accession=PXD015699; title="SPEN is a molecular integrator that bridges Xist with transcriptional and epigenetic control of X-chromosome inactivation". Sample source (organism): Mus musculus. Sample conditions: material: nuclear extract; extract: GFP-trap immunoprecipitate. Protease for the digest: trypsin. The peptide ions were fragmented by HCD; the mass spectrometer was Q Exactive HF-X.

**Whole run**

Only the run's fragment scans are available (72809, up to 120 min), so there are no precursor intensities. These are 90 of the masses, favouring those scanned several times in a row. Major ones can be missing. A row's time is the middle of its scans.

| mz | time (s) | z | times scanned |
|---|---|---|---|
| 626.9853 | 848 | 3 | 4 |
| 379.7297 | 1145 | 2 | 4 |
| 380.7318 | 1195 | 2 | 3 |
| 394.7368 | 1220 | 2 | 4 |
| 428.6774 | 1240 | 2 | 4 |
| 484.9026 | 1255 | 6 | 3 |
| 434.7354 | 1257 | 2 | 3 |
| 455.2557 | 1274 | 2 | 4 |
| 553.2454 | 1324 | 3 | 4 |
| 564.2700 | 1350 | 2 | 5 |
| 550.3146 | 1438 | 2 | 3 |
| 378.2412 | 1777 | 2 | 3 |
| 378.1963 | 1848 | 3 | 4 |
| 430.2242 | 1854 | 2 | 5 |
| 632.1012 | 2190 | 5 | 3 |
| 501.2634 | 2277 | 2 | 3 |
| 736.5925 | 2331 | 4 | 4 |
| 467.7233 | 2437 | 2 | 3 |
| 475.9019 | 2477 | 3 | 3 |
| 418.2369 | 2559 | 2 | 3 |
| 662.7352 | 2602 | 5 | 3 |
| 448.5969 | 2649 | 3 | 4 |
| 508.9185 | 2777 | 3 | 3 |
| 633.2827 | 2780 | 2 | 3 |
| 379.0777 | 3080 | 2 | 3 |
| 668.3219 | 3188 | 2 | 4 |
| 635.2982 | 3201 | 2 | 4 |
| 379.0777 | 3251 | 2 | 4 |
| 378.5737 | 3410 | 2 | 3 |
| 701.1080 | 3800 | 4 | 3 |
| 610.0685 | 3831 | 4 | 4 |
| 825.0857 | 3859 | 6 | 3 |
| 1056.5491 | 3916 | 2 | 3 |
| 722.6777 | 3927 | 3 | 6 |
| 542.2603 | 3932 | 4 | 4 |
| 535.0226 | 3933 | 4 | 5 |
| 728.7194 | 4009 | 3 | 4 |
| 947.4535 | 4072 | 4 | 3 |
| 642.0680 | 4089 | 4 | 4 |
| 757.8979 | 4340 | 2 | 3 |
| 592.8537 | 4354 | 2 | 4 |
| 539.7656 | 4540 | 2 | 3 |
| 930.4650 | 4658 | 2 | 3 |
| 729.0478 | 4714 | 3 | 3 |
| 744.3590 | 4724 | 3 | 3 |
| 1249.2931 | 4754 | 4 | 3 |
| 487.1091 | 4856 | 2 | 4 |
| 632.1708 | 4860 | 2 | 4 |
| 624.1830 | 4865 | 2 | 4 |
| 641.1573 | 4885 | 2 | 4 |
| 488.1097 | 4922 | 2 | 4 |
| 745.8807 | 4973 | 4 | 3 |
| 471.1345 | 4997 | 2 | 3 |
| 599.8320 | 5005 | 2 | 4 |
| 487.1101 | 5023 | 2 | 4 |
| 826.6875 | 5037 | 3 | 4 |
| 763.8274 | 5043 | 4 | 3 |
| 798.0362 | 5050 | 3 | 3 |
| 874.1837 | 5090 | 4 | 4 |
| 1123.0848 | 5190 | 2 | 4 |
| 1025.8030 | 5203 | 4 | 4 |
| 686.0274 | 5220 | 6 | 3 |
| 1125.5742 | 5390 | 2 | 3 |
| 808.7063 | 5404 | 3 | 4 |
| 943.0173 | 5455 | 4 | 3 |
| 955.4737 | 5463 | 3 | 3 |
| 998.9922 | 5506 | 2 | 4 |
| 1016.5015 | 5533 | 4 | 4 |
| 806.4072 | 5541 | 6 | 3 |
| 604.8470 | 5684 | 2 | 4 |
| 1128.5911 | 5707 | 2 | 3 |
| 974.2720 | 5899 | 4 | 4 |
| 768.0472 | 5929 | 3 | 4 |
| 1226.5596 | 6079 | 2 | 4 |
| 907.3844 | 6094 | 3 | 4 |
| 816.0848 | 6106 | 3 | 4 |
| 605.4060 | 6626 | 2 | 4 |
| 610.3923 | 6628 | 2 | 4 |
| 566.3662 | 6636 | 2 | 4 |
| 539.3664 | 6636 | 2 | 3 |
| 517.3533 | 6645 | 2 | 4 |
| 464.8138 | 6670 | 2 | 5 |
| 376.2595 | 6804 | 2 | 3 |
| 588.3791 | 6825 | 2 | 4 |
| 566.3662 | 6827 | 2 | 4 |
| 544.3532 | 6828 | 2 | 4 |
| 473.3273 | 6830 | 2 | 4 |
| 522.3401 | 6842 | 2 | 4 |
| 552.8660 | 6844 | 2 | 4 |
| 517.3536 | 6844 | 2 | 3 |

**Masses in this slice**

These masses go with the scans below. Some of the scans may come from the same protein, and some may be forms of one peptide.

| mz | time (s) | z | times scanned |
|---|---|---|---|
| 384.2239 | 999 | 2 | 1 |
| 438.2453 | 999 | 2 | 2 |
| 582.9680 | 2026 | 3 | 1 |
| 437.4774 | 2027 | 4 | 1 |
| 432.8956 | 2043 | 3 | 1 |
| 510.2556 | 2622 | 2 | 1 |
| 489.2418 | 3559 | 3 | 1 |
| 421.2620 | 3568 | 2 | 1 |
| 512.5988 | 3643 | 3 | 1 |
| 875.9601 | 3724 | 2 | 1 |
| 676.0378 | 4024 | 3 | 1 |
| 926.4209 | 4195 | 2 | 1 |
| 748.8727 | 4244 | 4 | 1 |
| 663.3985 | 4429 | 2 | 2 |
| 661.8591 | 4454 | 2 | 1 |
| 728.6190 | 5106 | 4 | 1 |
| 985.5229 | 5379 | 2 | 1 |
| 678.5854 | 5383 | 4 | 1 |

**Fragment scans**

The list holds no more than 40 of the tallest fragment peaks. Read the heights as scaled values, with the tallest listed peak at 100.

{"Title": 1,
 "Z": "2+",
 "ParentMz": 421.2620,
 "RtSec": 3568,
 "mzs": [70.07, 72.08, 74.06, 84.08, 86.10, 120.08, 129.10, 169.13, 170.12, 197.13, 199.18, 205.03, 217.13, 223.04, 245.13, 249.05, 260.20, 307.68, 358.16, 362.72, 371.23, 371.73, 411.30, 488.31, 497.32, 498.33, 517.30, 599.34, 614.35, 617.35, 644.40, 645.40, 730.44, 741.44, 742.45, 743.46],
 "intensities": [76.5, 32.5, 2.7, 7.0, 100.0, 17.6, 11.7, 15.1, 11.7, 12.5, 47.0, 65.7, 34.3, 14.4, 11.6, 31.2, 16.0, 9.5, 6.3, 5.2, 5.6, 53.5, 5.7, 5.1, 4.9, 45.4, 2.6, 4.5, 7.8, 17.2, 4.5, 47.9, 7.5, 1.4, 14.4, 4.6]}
Best candidate: VPFSLLR[Label:13C(6)15N(4)]
Posterior probability: 98%
Source protein: Heat shock protein beta-1 (Hspb1, P14602)
Peak assignments: 70.07 -> imm. P | 72.08 -> imm. V | 86.10 -> imm. L/I | 120.08 -> imm. F | 169.13 -> a2 | 197.13 -> b2 | 217.13 -> int. PF-CO | 245.13 -> int. PF | 362.72 -> y6-H2O(2+) | 371.73 -> y6(2+) | 411.30 -> y3 | 498.33 -> y4 | 645.40 -> y5 | 742.45 -> y6

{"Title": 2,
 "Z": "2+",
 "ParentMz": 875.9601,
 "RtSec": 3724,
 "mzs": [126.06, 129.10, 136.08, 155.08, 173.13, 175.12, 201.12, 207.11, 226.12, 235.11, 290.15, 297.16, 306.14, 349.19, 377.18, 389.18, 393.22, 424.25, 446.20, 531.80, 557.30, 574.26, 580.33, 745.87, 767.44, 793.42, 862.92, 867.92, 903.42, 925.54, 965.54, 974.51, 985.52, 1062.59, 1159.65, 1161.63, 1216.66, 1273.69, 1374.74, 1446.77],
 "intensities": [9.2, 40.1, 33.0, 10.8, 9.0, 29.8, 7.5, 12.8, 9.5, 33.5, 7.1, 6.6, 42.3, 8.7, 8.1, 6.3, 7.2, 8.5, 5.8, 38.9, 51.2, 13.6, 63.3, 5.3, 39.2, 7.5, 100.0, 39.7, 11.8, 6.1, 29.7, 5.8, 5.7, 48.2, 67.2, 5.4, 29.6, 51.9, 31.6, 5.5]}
Best candidate: YAAATGGPPPTPLPGLDR
Posterior probability: 99%
Source protein: Zinc finger protein GLI2 (Gli2, Q0VGT2)
Peak assignments: 136.08 -> imm. Y | 155.08 -> int. GP | 175.12 -> y1 | 207.11 -> a2 | 235.11 -> b2 | 290.15 -> y2 | 306.14 -> b3 | 349.19 -> a4 | 377.18 -> b4 | 393.22 -> int. PPPT | 531.80 -> y10(2+) | 557.30 -> y5 | 574.26 -> b7-H2O | 580.33 -> y11(2+) | 767.44 -> y7 | 965.54 -> y9 | 1062.59 -> y10 | 1159.65 -> y11 | 1216.66 -> y12 | 1273.69 -> y13 | 1374.74 -> y14

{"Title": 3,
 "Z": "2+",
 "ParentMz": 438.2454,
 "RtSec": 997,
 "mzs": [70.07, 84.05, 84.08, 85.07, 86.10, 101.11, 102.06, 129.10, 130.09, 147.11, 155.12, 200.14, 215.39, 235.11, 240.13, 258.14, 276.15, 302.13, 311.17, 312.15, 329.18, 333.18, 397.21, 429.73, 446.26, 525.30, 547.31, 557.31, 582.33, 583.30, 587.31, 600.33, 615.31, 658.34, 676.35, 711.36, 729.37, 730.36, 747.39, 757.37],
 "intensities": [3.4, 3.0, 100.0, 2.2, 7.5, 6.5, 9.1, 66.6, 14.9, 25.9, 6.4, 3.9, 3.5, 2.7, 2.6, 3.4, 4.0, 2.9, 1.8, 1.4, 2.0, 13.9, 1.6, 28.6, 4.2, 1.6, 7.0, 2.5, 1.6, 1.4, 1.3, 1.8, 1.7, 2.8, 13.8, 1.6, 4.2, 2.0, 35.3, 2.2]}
Best candidate: KAETIGEK
Posterior probability: 99%
Source protein: High mobility group protein HMGI-C (Hmga2, P52927)
Peak assignments: 84.05 -> imm. E-H2O | 84.08 -> imm. K-NH3 | 86.10 -> imm. L/I | 101.11 -> a1 | 102.06 -> imm. E | 129.10 -> y1-H2O | 130.09 -> y1-NH3 | 147.11 -> y1 | 200.14 -> b2 | 258.14 -> y2-H2O | 276.15 -> y2 | 302.13 -> int. AET | 311.17 -> b3-H2O | 312.15 -> b3-NH3 | 329.18 -> b3 | 333.18 -> y3 | 429.73 -> prec-NH3(2+) | 446.26 -> y4 | 525.30 -> b5-H2O | 547.31 -> y5 | 582.33 -> b6-H2O | 600.33 -> b6 | 658.34 -> y6-H2O | 676.35 -> y6 | 711.36 -> b7-H2O | 729.37 -> b7 | 730.36 -> y7-NH3 | 747.39 -> y7

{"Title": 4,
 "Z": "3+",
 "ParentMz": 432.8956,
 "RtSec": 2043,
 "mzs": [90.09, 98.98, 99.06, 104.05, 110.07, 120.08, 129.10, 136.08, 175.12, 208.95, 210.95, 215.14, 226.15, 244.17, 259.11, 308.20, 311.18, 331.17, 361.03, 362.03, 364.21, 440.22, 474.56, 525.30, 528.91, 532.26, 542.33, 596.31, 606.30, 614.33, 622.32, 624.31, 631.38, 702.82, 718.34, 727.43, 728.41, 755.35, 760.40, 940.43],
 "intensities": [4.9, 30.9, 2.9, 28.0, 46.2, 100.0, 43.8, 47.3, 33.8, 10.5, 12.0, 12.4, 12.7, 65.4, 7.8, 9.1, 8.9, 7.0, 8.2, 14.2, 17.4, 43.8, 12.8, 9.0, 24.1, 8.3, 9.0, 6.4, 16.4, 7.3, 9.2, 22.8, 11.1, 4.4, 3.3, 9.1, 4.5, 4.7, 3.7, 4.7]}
Best candidate: RPGEPSMQGIPK
Posterior probability: 99%
Source protein: Integrator complex subunit 6 (Ints6, Q6PCM2)
Peak assignments: 104.05 -> imm. M | 129.10 -> y1-H2O | 226.15 -> y2-H2O | 244.17 -> y2 | 311.18 -> b3 | 440.22 -> b4 | 525.30 -> y5-NH3 | 542.33 -> y5 | 596.31 -> a6 | 606.30 -> b6-H2O | 624.31 -> b6 | 755.35 -> b7 | 760.40 -> y7 | 940.43 -> b9

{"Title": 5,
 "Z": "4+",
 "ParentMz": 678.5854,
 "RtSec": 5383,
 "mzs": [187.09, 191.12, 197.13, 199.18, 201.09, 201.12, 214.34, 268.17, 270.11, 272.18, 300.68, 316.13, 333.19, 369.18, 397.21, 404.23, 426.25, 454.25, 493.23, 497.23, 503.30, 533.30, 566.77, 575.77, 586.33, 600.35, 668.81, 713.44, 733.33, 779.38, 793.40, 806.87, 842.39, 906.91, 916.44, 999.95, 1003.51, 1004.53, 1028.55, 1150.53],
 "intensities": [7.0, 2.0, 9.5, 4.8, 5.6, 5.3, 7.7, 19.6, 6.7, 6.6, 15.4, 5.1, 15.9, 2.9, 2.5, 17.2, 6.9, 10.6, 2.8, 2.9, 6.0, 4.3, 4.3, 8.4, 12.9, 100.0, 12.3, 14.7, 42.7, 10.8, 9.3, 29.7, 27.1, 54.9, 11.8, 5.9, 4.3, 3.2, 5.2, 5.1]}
Best candidate: DLREQHHSFWEFAEWIPVAWK
Posterior probability: 99%
Source protein: General transcription factor 3C polypeptide 2 (Gtf3c2, Q8BL74)
Peak assignments: 197.13 -> int. PV | 201.09 -> int. AE | 201.12 -> a2 | 268.17 -> int. PVA | 300.68 -> y5(2+) | 316.13 -> int. WE | 333.19 -> y2 | 404.23 -> y3 | 454.25 -> int. PVAW | 493.23 -> b8-H2O(2+) | 497.23 -> b4-NH3 | 503.30 -> y4 | 566.77 -> b9-H2O(2+) | 575.77 -> b9(2+) | 600.35 -> y5 | 668.81 -> b10(2+) | 713.44 -> y6 | 733.33 -> b11(2+) | 779.38 -> b6 | 806.87 -> b12(2+) | 842.39 -> b13(2+) | 906.91 -> b14(2+) | 916.44 -> b7 | 999.95 -> b15(2+) | 1028.55 -> y8 | 1150.53 -> b9

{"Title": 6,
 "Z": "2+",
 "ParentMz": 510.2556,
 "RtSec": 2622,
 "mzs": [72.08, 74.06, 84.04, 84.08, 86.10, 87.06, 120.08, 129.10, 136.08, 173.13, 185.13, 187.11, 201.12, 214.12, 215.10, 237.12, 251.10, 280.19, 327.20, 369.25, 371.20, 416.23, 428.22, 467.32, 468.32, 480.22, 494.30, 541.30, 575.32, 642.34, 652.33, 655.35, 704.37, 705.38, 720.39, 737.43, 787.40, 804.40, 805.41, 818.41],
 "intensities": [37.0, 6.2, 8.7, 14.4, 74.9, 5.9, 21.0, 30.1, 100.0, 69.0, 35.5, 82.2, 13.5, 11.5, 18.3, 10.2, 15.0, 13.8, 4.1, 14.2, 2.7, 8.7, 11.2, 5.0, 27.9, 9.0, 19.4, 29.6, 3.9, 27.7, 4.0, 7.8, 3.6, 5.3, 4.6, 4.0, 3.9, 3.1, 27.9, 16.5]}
Best candidate: DVYTGDALR[Label:13C(6)15N(4)]
Posterior probability: 99%
Source protein: Proteasome subunit beta type-1 (Psmb1, O09061)
Peak assignments: 72.08 -> imm. V | 74.06 -> imm. T | 86.10 -> imm. L/I | 136.08 -> imm. Y | 185.13 -> y1 | 187.11 -> a2 | 215.10 -> b2 | 369.25 -> y3 | 541.30 -> y5 | 642.34 -> y6 | 787.40 -> y7-H2O | 805.41 -> y7

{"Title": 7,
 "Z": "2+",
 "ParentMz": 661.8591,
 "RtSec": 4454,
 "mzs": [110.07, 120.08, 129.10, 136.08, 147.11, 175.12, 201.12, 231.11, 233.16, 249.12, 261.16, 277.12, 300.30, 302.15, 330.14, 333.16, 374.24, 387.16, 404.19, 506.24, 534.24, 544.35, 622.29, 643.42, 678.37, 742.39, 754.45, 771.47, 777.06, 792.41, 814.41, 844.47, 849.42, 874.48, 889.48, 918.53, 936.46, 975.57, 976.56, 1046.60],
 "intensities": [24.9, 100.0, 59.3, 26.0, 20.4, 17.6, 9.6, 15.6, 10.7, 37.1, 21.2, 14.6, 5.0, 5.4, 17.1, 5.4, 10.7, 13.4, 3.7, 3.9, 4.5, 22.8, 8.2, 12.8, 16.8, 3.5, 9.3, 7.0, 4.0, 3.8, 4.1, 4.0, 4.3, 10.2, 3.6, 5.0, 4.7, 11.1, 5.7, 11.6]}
Best candidate: EFAGFQVGLLNK
Posterior probability: 99%
Source protein: Integrator complex subunit 6-like (Ints6l, Q8BND4)
Peak assignments: 120.08 -> imm. F | 129.10 -> y1-H2O | 147.11 -> y1 | 249.12 -> a2 | 261.16 -> y2 | 277.12 -> b2 | 330.14 -> b3-H2O | 333.16 -> int. GFQ | 374.24 -> y3 | 387.16 -> b4-H2O | 404.19 -> int. AGFQ | 534.24 -> b5-H2O | 544.35 -> y5 | 643.42 -> y6 | 754.45 -> y7-NH3 | 771.47 -> y7 | 918.53 -> y8 | 975.57 -> y9 | 1046.60 -> y10

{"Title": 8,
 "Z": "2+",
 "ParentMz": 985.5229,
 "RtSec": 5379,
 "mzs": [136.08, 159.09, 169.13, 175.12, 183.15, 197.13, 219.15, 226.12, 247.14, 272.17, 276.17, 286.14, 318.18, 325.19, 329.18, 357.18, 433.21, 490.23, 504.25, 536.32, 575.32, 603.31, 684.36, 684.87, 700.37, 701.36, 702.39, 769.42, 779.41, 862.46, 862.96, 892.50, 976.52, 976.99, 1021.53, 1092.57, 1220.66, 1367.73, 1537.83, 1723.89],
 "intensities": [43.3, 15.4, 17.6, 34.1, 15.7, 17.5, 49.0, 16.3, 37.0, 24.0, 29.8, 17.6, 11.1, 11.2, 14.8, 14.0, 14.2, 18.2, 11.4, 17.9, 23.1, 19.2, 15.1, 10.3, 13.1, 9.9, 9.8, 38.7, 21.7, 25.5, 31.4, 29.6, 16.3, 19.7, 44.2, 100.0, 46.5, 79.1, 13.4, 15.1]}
Best candidate: FVADGIFKAELNEFLTR
Posterior probability: 99%
Source protein: Small ribosomal subunit protein uS3 (Rps3, P62908)
Peak assignments: 175.12 -> y1 | 219.15 -> a2 | 247.14 -> b2 | 276.17 -> y2 | 286.14 -> int. VAD | 318.18 -> b3 | 329.18 -> int. KAE | 357.18 -> int. ELN | 433.21 -> b4 | 490.23 -> b5 | 504.25 -> int. LNEF | 536.32 -> y4 | 575.32 -> a6 | 603.31 -> b6 | 684.36 -> y11(2+) | 769.42 -> y13(2+) | 779.41 -> y6 | 862.46 -> y15(2+) | 862.96 -> y15(2+) iso1 | 892.50 -> y7 | 976.52 -> prec-H2O(2+) | 1021.53 -> y8 | 1092.57 -> y9 | 1220.66 -> y10 | 1367.73 -> y11 | 1537.83 -> y13 | 1723.89 -> y15

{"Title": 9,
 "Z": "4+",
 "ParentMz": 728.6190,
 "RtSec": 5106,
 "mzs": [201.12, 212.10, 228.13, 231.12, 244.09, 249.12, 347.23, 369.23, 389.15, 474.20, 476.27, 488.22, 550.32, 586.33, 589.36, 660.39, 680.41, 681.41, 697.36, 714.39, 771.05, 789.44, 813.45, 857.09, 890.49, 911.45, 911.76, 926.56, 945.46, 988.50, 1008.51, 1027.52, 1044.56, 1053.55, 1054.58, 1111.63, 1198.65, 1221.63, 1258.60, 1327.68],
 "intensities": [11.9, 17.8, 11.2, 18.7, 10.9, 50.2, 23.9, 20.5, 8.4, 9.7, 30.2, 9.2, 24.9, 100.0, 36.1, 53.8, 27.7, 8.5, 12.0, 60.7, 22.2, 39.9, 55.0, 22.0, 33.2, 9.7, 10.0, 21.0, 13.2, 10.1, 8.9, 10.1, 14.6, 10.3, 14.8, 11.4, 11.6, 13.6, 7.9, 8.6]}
Best candidate: TGVPIGHWPVPESFWPDQNSPTLPPR
Posterior probability: 60%
Source protein: Integrator complex subunit 6 (Ints6, Q6PCM2), if the peptide is right
Peak assignments: 369.23 -> y3 | 680.41 -> y6 | 1044.56 -> b10 | 1221.63 -> y11 | 1327.68 -> y23(2+)

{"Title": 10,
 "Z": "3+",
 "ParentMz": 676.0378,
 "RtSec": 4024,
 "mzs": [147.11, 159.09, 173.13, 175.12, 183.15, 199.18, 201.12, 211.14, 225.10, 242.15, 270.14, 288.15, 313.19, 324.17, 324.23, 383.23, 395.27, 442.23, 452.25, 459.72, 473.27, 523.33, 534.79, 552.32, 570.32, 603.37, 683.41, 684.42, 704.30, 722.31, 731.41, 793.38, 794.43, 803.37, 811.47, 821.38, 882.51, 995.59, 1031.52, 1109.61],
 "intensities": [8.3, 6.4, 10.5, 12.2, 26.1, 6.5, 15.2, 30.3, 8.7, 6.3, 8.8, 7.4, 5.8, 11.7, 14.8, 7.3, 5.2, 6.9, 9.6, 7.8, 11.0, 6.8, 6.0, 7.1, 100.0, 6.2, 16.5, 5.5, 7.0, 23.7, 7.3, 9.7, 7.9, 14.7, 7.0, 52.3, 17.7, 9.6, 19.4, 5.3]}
Best candidate: HSVPDEGVPLLAQLPPTAGK
Posterior probability: 99%
Source protein: Tuftelin-interacting protein 11 (Tfip11, Q9ERA6)
Peak assignments: 147.11 -> y1 | 183.15 -> int. PL-CO | 211.14 -> int. PL | 225.10 -> b2 | 242.15 -> int. QL | 270.14 -> int. PTA | 313.19 -> int. LAQ | 324.17 -> b3 | 324.23 -> int. PLL | 395.27 -> int. PLLA | 459.72 -> b9(2+) | 473.27 -> y5 | 523.33 -> int. PLLAQ | 552.32 -> y6-H2O | 570.32 -> y6 | 603.37 -> y12(2+) | 683.41 -> y7 | 704.30 -> b7-H2O | 722.31 -> b7 | 803.37 -> b8-H2O | 811.47 -> y8 | 821.38 -> b8 | 882.51 -> y9 | 995.59 -> y10 | 1031.52 -> b10

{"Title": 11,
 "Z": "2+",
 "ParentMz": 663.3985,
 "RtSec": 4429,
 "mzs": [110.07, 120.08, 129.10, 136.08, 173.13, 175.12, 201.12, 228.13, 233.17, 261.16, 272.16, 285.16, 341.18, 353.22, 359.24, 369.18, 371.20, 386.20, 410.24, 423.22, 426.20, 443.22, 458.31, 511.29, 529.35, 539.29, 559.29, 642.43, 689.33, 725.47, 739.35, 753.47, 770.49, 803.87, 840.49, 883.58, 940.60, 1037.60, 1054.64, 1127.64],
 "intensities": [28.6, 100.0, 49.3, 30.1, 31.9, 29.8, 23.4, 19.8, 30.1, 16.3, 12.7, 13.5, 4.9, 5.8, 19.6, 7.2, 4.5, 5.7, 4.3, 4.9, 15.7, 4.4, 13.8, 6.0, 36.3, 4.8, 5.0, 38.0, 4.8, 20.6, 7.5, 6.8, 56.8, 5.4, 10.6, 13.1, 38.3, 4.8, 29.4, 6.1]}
Best candidate: TGLNGLQLAVLAR
Posterior probability: 99%
Source protein: ATPase WRNIP1 (Wrnip1, Q91XU0)
Peak assignments: 175.12 -> y1 | 228.13 -> int. LN | 272.16 -> b3 | 285.16 -> int. GLN | 359.24 -> y3 | 369.18 -> b4-NH3 | 386.20 -> b4 | 426.20 -> b5-NH3 | 443.22 -> b5 | 458.31 -> y4 | 529.35 -> y5 | 539.29 -> b6-NH3 | 642.43 -> y6 | 753.47 -> y7-NH3 | 770.49 -> y7 | 883.58 -> y8 | 940.60 -> y9 | 1054.64 -> y10

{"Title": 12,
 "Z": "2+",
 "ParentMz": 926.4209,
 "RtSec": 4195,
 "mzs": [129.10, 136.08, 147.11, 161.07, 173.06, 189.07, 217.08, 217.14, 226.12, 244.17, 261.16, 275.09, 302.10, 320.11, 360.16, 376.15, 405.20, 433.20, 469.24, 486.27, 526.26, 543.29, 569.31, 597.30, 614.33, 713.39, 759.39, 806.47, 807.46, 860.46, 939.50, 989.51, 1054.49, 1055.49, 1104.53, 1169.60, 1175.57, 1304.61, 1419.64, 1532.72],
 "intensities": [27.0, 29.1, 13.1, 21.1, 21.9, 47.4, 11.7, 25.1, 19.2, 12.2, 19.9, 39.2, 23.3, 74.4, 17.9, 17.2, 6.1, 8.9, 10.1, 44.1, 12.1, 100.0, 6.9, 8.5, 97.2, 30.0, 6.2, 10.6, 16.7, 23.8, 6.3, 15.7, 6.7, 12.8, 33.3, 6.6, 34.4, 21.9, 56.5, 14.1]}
Best candidate: GMMIDEADEFVAGPQNK
Posterior probability: 99%
Source protein: Integrator complex subunit 6 (Ints6, Q6PCM2)
Peak assignments: 129.10 -> y1-H2O | 147.11 -> y1 | 161.07 -> a2 | 189.07 -> b2 | 226.12 -> int. PQ | 261.16 -> y2 | 302.10 -> b3-H2O | 320.11 -> b3 | 360.16 -> int. MID | 433.20 -> b4 | 469.24 -> y4-NH3 | 486.27 -> y4 | 526.26 -> y5-NH3 | 543.29 -> y5 | 597.30 -> y6-NH3 | 614.33 -> y6 | 713.39 -> y7 | 860.46 -> y8 | 989.51 -> y9 | 1104.53 -> y10 | 1175.57 -> y11 | 1304.61 -> y12 | 1419.64 -> y13 | 1532.72 -> y14

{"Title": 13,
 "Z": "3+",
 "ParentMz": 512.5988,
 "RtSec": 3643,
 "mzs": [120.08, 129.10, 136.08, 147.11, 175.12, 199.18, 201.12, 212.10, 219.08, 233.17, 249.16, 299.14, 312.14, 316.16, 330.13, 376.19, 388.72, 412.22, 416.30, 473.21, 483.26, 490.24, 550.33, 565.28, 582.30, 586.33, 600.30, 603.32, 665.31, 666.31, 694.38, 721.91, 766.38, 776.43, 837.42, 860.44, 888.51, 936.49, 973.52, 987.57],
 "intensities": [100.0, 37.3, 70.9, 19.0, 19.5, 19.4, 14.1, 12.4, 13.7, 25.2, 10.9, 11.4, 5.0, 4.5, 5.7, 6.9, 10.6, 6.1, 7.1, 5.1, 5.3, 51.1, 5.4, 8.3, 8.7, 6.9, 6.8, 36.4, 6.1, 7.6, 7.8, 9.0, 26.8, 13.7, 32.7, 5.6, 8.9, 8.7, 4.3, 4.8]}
Best candidate: TSPNSLVAYINNSR
Posterior probability: 99%
Source protein: Zinc finger protein GLI2 (Gli2, Q0VGT2)
Peak assignments: 136.08 -> imm. Y | 175.12 -> y1 | 201.12 -> int. SL | 212.10 -> int. PN | 299.14 -> int. SPN | 376.19 -> y3 | 412.22 -> int. PNSL | 473.21 -> y4-NH3 | 490.24 -> y4 | 600.30 -> b6 | 603.32 -> y5 | 766.38 -> y6 | 837.42 -> y7 | 936.49 -> y8

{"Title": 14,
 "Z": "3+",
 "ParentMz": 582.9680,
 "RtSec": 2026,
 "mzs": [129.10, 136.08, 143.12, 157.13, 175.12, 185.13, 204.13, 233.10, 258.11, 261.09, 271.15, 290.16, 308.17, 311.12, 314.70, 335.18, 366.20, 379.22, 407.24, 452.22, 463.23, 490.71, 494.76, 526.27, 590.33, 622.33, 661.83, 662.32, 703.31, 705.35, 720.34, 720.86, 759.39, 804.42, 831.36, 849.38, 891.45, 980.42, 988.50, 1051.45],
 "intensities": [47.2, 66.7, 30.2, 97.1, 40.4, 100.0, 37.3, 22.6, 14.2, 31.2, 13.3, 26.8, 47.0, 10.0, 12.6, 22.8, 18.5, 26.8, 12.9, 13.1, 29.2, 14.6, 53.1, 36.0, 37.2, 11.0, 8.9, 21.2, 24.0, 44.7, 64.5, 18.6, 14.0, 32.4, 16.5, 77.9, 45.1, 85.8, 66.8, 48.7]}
Best candidate: GLHVQSHPSVDSNLTR
Posterior probability: 99%
Source protein: Zinc finger protein GLI2 (Gli2, Q0VGT2)
Peak assignments: 143.12 -> a2 | 175.12 -> y1 | 290.16 -> b3-H2O | 308.17 -> b3 | 407.24 -> b4 | 452.22 -> int. HVQS | 463.23 -> b9-H2O(2+) | 494.76 -> y9(2+) | 526.27 -> y14(3+) | 590.33 -> y5 | 622.33 -> b6 | 661.83 -> y12-H2O(2+) | 662.32 -> y12-NH3(2+) | 705.35 -> y6 | 759.39 -> b7 | 804.42 -> y7 | 891.45 -> y8 | 988.50 -> y9

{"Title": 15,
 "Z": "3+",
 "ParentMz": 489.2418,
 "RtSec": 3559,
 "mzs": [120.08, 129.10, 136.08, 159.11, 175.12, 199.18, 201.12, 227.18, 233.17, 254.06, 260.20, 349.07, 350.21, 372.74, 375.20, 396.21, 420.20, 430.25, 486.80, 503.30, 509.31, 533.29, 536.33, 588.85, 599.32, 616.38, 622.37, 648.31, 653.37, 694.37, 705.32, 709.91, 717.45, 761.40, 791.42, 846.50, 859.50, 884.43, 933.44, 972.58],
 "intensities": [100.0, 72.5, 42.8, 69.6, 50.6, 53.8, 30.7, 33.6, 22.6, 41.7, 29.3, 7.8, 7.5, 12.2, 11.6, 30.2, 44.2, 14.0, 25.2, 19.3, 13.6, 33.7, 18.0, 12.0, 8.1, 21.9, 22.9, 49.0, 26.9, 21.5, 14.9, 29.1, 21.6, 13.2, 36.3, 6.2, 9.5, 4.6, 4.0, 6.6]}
Best candidate: DKFNEALDIMNR
Posterior probability: 90%
Source protein: Tuftelin-interacting protein 11 (Tfip11, Q9ERA6)
Peak assignments: 120.08 -> imm. F | 175.12 -> y1 | 420.20 -> y3 | 533.29 -> y4 | 648.31 -> y5 | 705.32 -> b6 | 761.40 -> y6 | 933.44 -> b8

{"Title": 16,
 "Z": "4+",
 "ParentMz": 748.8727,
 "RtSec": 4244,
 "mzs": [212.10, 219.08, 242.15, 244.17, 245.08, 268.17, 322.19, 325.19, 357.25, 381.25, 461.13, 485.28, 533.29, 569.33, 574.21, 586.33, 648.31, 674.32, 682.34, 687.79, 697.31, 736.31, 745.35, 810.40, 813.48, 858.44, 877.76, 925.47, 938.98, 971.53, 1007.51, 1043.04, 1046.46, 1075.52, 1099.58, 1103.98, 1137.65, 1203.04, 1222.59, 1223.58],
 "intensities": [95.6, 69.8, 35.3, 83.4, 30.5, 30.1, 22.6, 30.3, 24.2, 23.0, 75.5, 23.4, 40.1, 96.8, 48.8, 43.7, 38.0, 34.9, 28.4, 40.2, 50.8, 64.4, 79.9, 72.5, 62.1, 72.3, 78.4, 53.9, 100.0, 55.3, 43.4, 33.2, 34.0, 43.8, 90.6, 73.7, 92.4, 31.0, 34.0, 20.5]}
Best candidate: SMFSDQVLAHPSVKDKFNEALDIMNR
Posterior probability: 90%
Source protein: Tuftelin-interacting protein 11 (Tfip11, Q9ERA6)
Peak assignments: 219.08 -> b2 | 322.19 -> int. LAH | 533.29 -> y4 | 648.31 -> y5 | 858.44 -> b23(3+) | 925.47 -> y24(3+) | 938.98 -> y16(2+) | 1007.51 -> y17(2+) | 1043.04 -> y18(2+) | 1075.52 -> y9 | 1099.58 -> y19(2+) | 1222.59 -> y10

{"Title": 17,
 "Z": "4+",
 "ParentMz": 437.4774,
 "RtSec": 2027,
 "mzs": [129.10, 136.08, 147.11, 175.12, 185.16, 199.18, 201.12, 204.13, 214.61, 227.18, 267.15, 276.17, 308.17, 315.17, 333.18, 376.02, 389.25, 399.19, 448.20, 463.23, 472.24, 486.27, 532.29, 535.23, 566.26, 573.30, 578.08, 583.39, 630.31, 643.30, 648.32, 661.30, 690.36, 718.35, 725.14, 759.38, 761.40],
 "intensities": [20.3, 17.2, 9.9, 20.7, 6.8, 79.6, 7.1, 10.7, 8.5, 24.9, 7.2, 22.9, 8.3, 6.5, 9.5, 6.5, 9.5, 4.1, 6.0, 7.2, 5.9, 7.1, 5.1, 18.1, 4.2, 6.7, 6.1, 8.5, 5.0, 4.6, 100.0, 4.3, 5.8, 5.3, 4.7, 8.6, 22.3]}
Best candidate: GLHVQSHPSVDSNLTR
Posterior probability: 90%
Source protein: Zinc finger protein GLI2 (Gli2, Q0VGT2)
Peak assignments: 175.12 -> y1 | 276.17 -> y2 | 308.17 -> b3 | 315.17 -> b9(3+) | 389.25 -> y3 | 399.19 -> int. PSVD | 463.23 -> b9-H2O(2+) | 472.24 -> b9(2+) | 486.27 -> y4-NH3 | 573.30 -> y5-NH3
Further peaks fit a co-eluting peptide: IILSDEGK (2+, m/z 437.75): 147.11 -> y1 | 204.13 -> y2 | 227.18 -> b2 | 333.18 -> y3 | 448.20 -> y4 | 535.23 -> y5 | 648.32 -> y6 | 761.40 -> y7

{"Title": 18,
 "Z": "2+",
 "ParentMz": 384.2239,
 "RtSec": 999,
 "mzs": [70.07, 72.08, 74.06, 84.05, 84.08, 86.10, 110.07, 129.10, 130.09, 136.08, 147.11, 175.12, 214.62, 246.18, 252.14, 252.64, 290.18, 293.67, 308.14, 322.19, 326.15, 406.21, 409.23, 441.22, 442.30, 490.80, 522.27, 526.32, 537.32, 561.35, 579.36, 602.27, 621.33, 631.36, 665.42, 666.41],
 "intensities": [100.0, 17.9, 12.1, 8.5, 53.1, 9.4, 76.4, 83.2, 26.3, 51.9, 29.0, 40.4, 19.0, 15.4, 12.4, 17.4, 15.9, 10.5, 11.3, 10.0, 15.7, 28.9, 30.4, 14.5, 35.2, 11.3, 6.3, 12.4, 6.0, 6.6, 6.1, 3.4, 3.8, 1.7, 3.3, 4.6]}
Best candidate: TSHPVVK
Posterior probability: 95%
Source protein: Integrator complex subunit 6 (Ints6, Q6PCM2)
Peak assignments: 70.07 -> imm. P | 72.08 -> imm. V | 74.06 -> a1 | 84.08 -> imm. K-NH3 | 110.07 -> imm. H | 129.10 -> y1-H2O | 130.09 -> y1-NH3 | 147.11 -> y1 | 246.18 -> y2 | 290.18 -> y5(2+) | 308.14 -> b3-H2O | 326.15 -> b3 | 442.30 -> y4 | 522.27 -> b5 | 579.36 -> y5 | 621.33 -> b6

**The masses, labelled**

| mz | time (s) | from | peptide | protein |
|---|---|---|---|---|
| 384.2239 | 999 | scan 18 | TSHPVVK | Ints6 |
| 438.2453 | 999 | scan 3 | KAETIGEK | Hmga2 |
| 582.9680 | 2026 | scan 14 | GLHVQSHPSVDSNLTR | Gli2 |
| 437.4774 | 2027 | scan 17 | GLHVQSHPSVDSNLTR | Gli2 |
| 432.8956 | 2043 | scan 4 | RPGEPSMQGIPK | Ints6 |
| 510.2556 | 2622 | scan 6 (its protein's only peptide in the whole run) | DVYTGDALR[Label:13C(6)15N(4)] | Psmb1 (rests on one peptide) |
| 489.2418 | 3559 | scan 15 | DKFNEALDIMNR | Tfip11 |
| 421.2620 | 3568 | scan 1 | VPFSLLR[Label:13C(6)15N(4)] | Hspb1 |
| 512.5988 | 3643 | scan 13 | TSPNSLVAYINNSR | Gli2 |
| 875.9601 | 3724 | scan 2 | YAAATGGPPPTPLPGLDR | Gli2 |
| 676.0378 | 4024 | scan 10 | HSVPDEGVPLLAQLPPTAGK | Tfip11 |
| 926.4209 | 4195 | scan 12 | GMMIDEADEFVAGPQNK | Ints6 |
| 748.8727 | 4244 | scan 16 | SMFSDQVLAHPSVKDKFNEALDIMNR | Tfip11 |
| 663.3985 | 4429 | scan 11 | TGLNGLQLAVLAR | Wrnip1 |
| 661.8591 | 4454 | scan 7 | EFAGFQVGLLNK | Ints6l |
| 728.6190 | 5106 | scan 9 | TGVPIGHWPVPESFWPDQNSPTLPPR (uncertain) | Ints6, if the peptide is right |
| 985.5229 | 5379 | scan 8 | FVADGIFKAELNEFLTR | Rps3 |
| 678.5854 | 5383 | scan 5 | DLREQHHSFWEFAEWIPVAWK | Gtf3c2 |

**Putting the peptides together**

- Scans 2, 13, 14 and 17: 3 peptides of Zinc finger protein GLI2 (Gli2, Q0VGT2). These scans cover residues 247-260, 875-892 and 992-1007 of its 1544 residues.
- Scans 4, 12 and 18: 3 peptides of Integrator complex subunit 6 (Ints6, Q6PCM2). These scans cover residues 302-308, 624-640 and 643-654 of its 883 residues. Scan 9 may belong here too.
- Scans 10, 15 and 16: 3 peptides of Tuftelin-interacting protein 11 (Tfip11, Q9ERA6). These scans cover residues 290-309 and 689-714 of its 838 residues.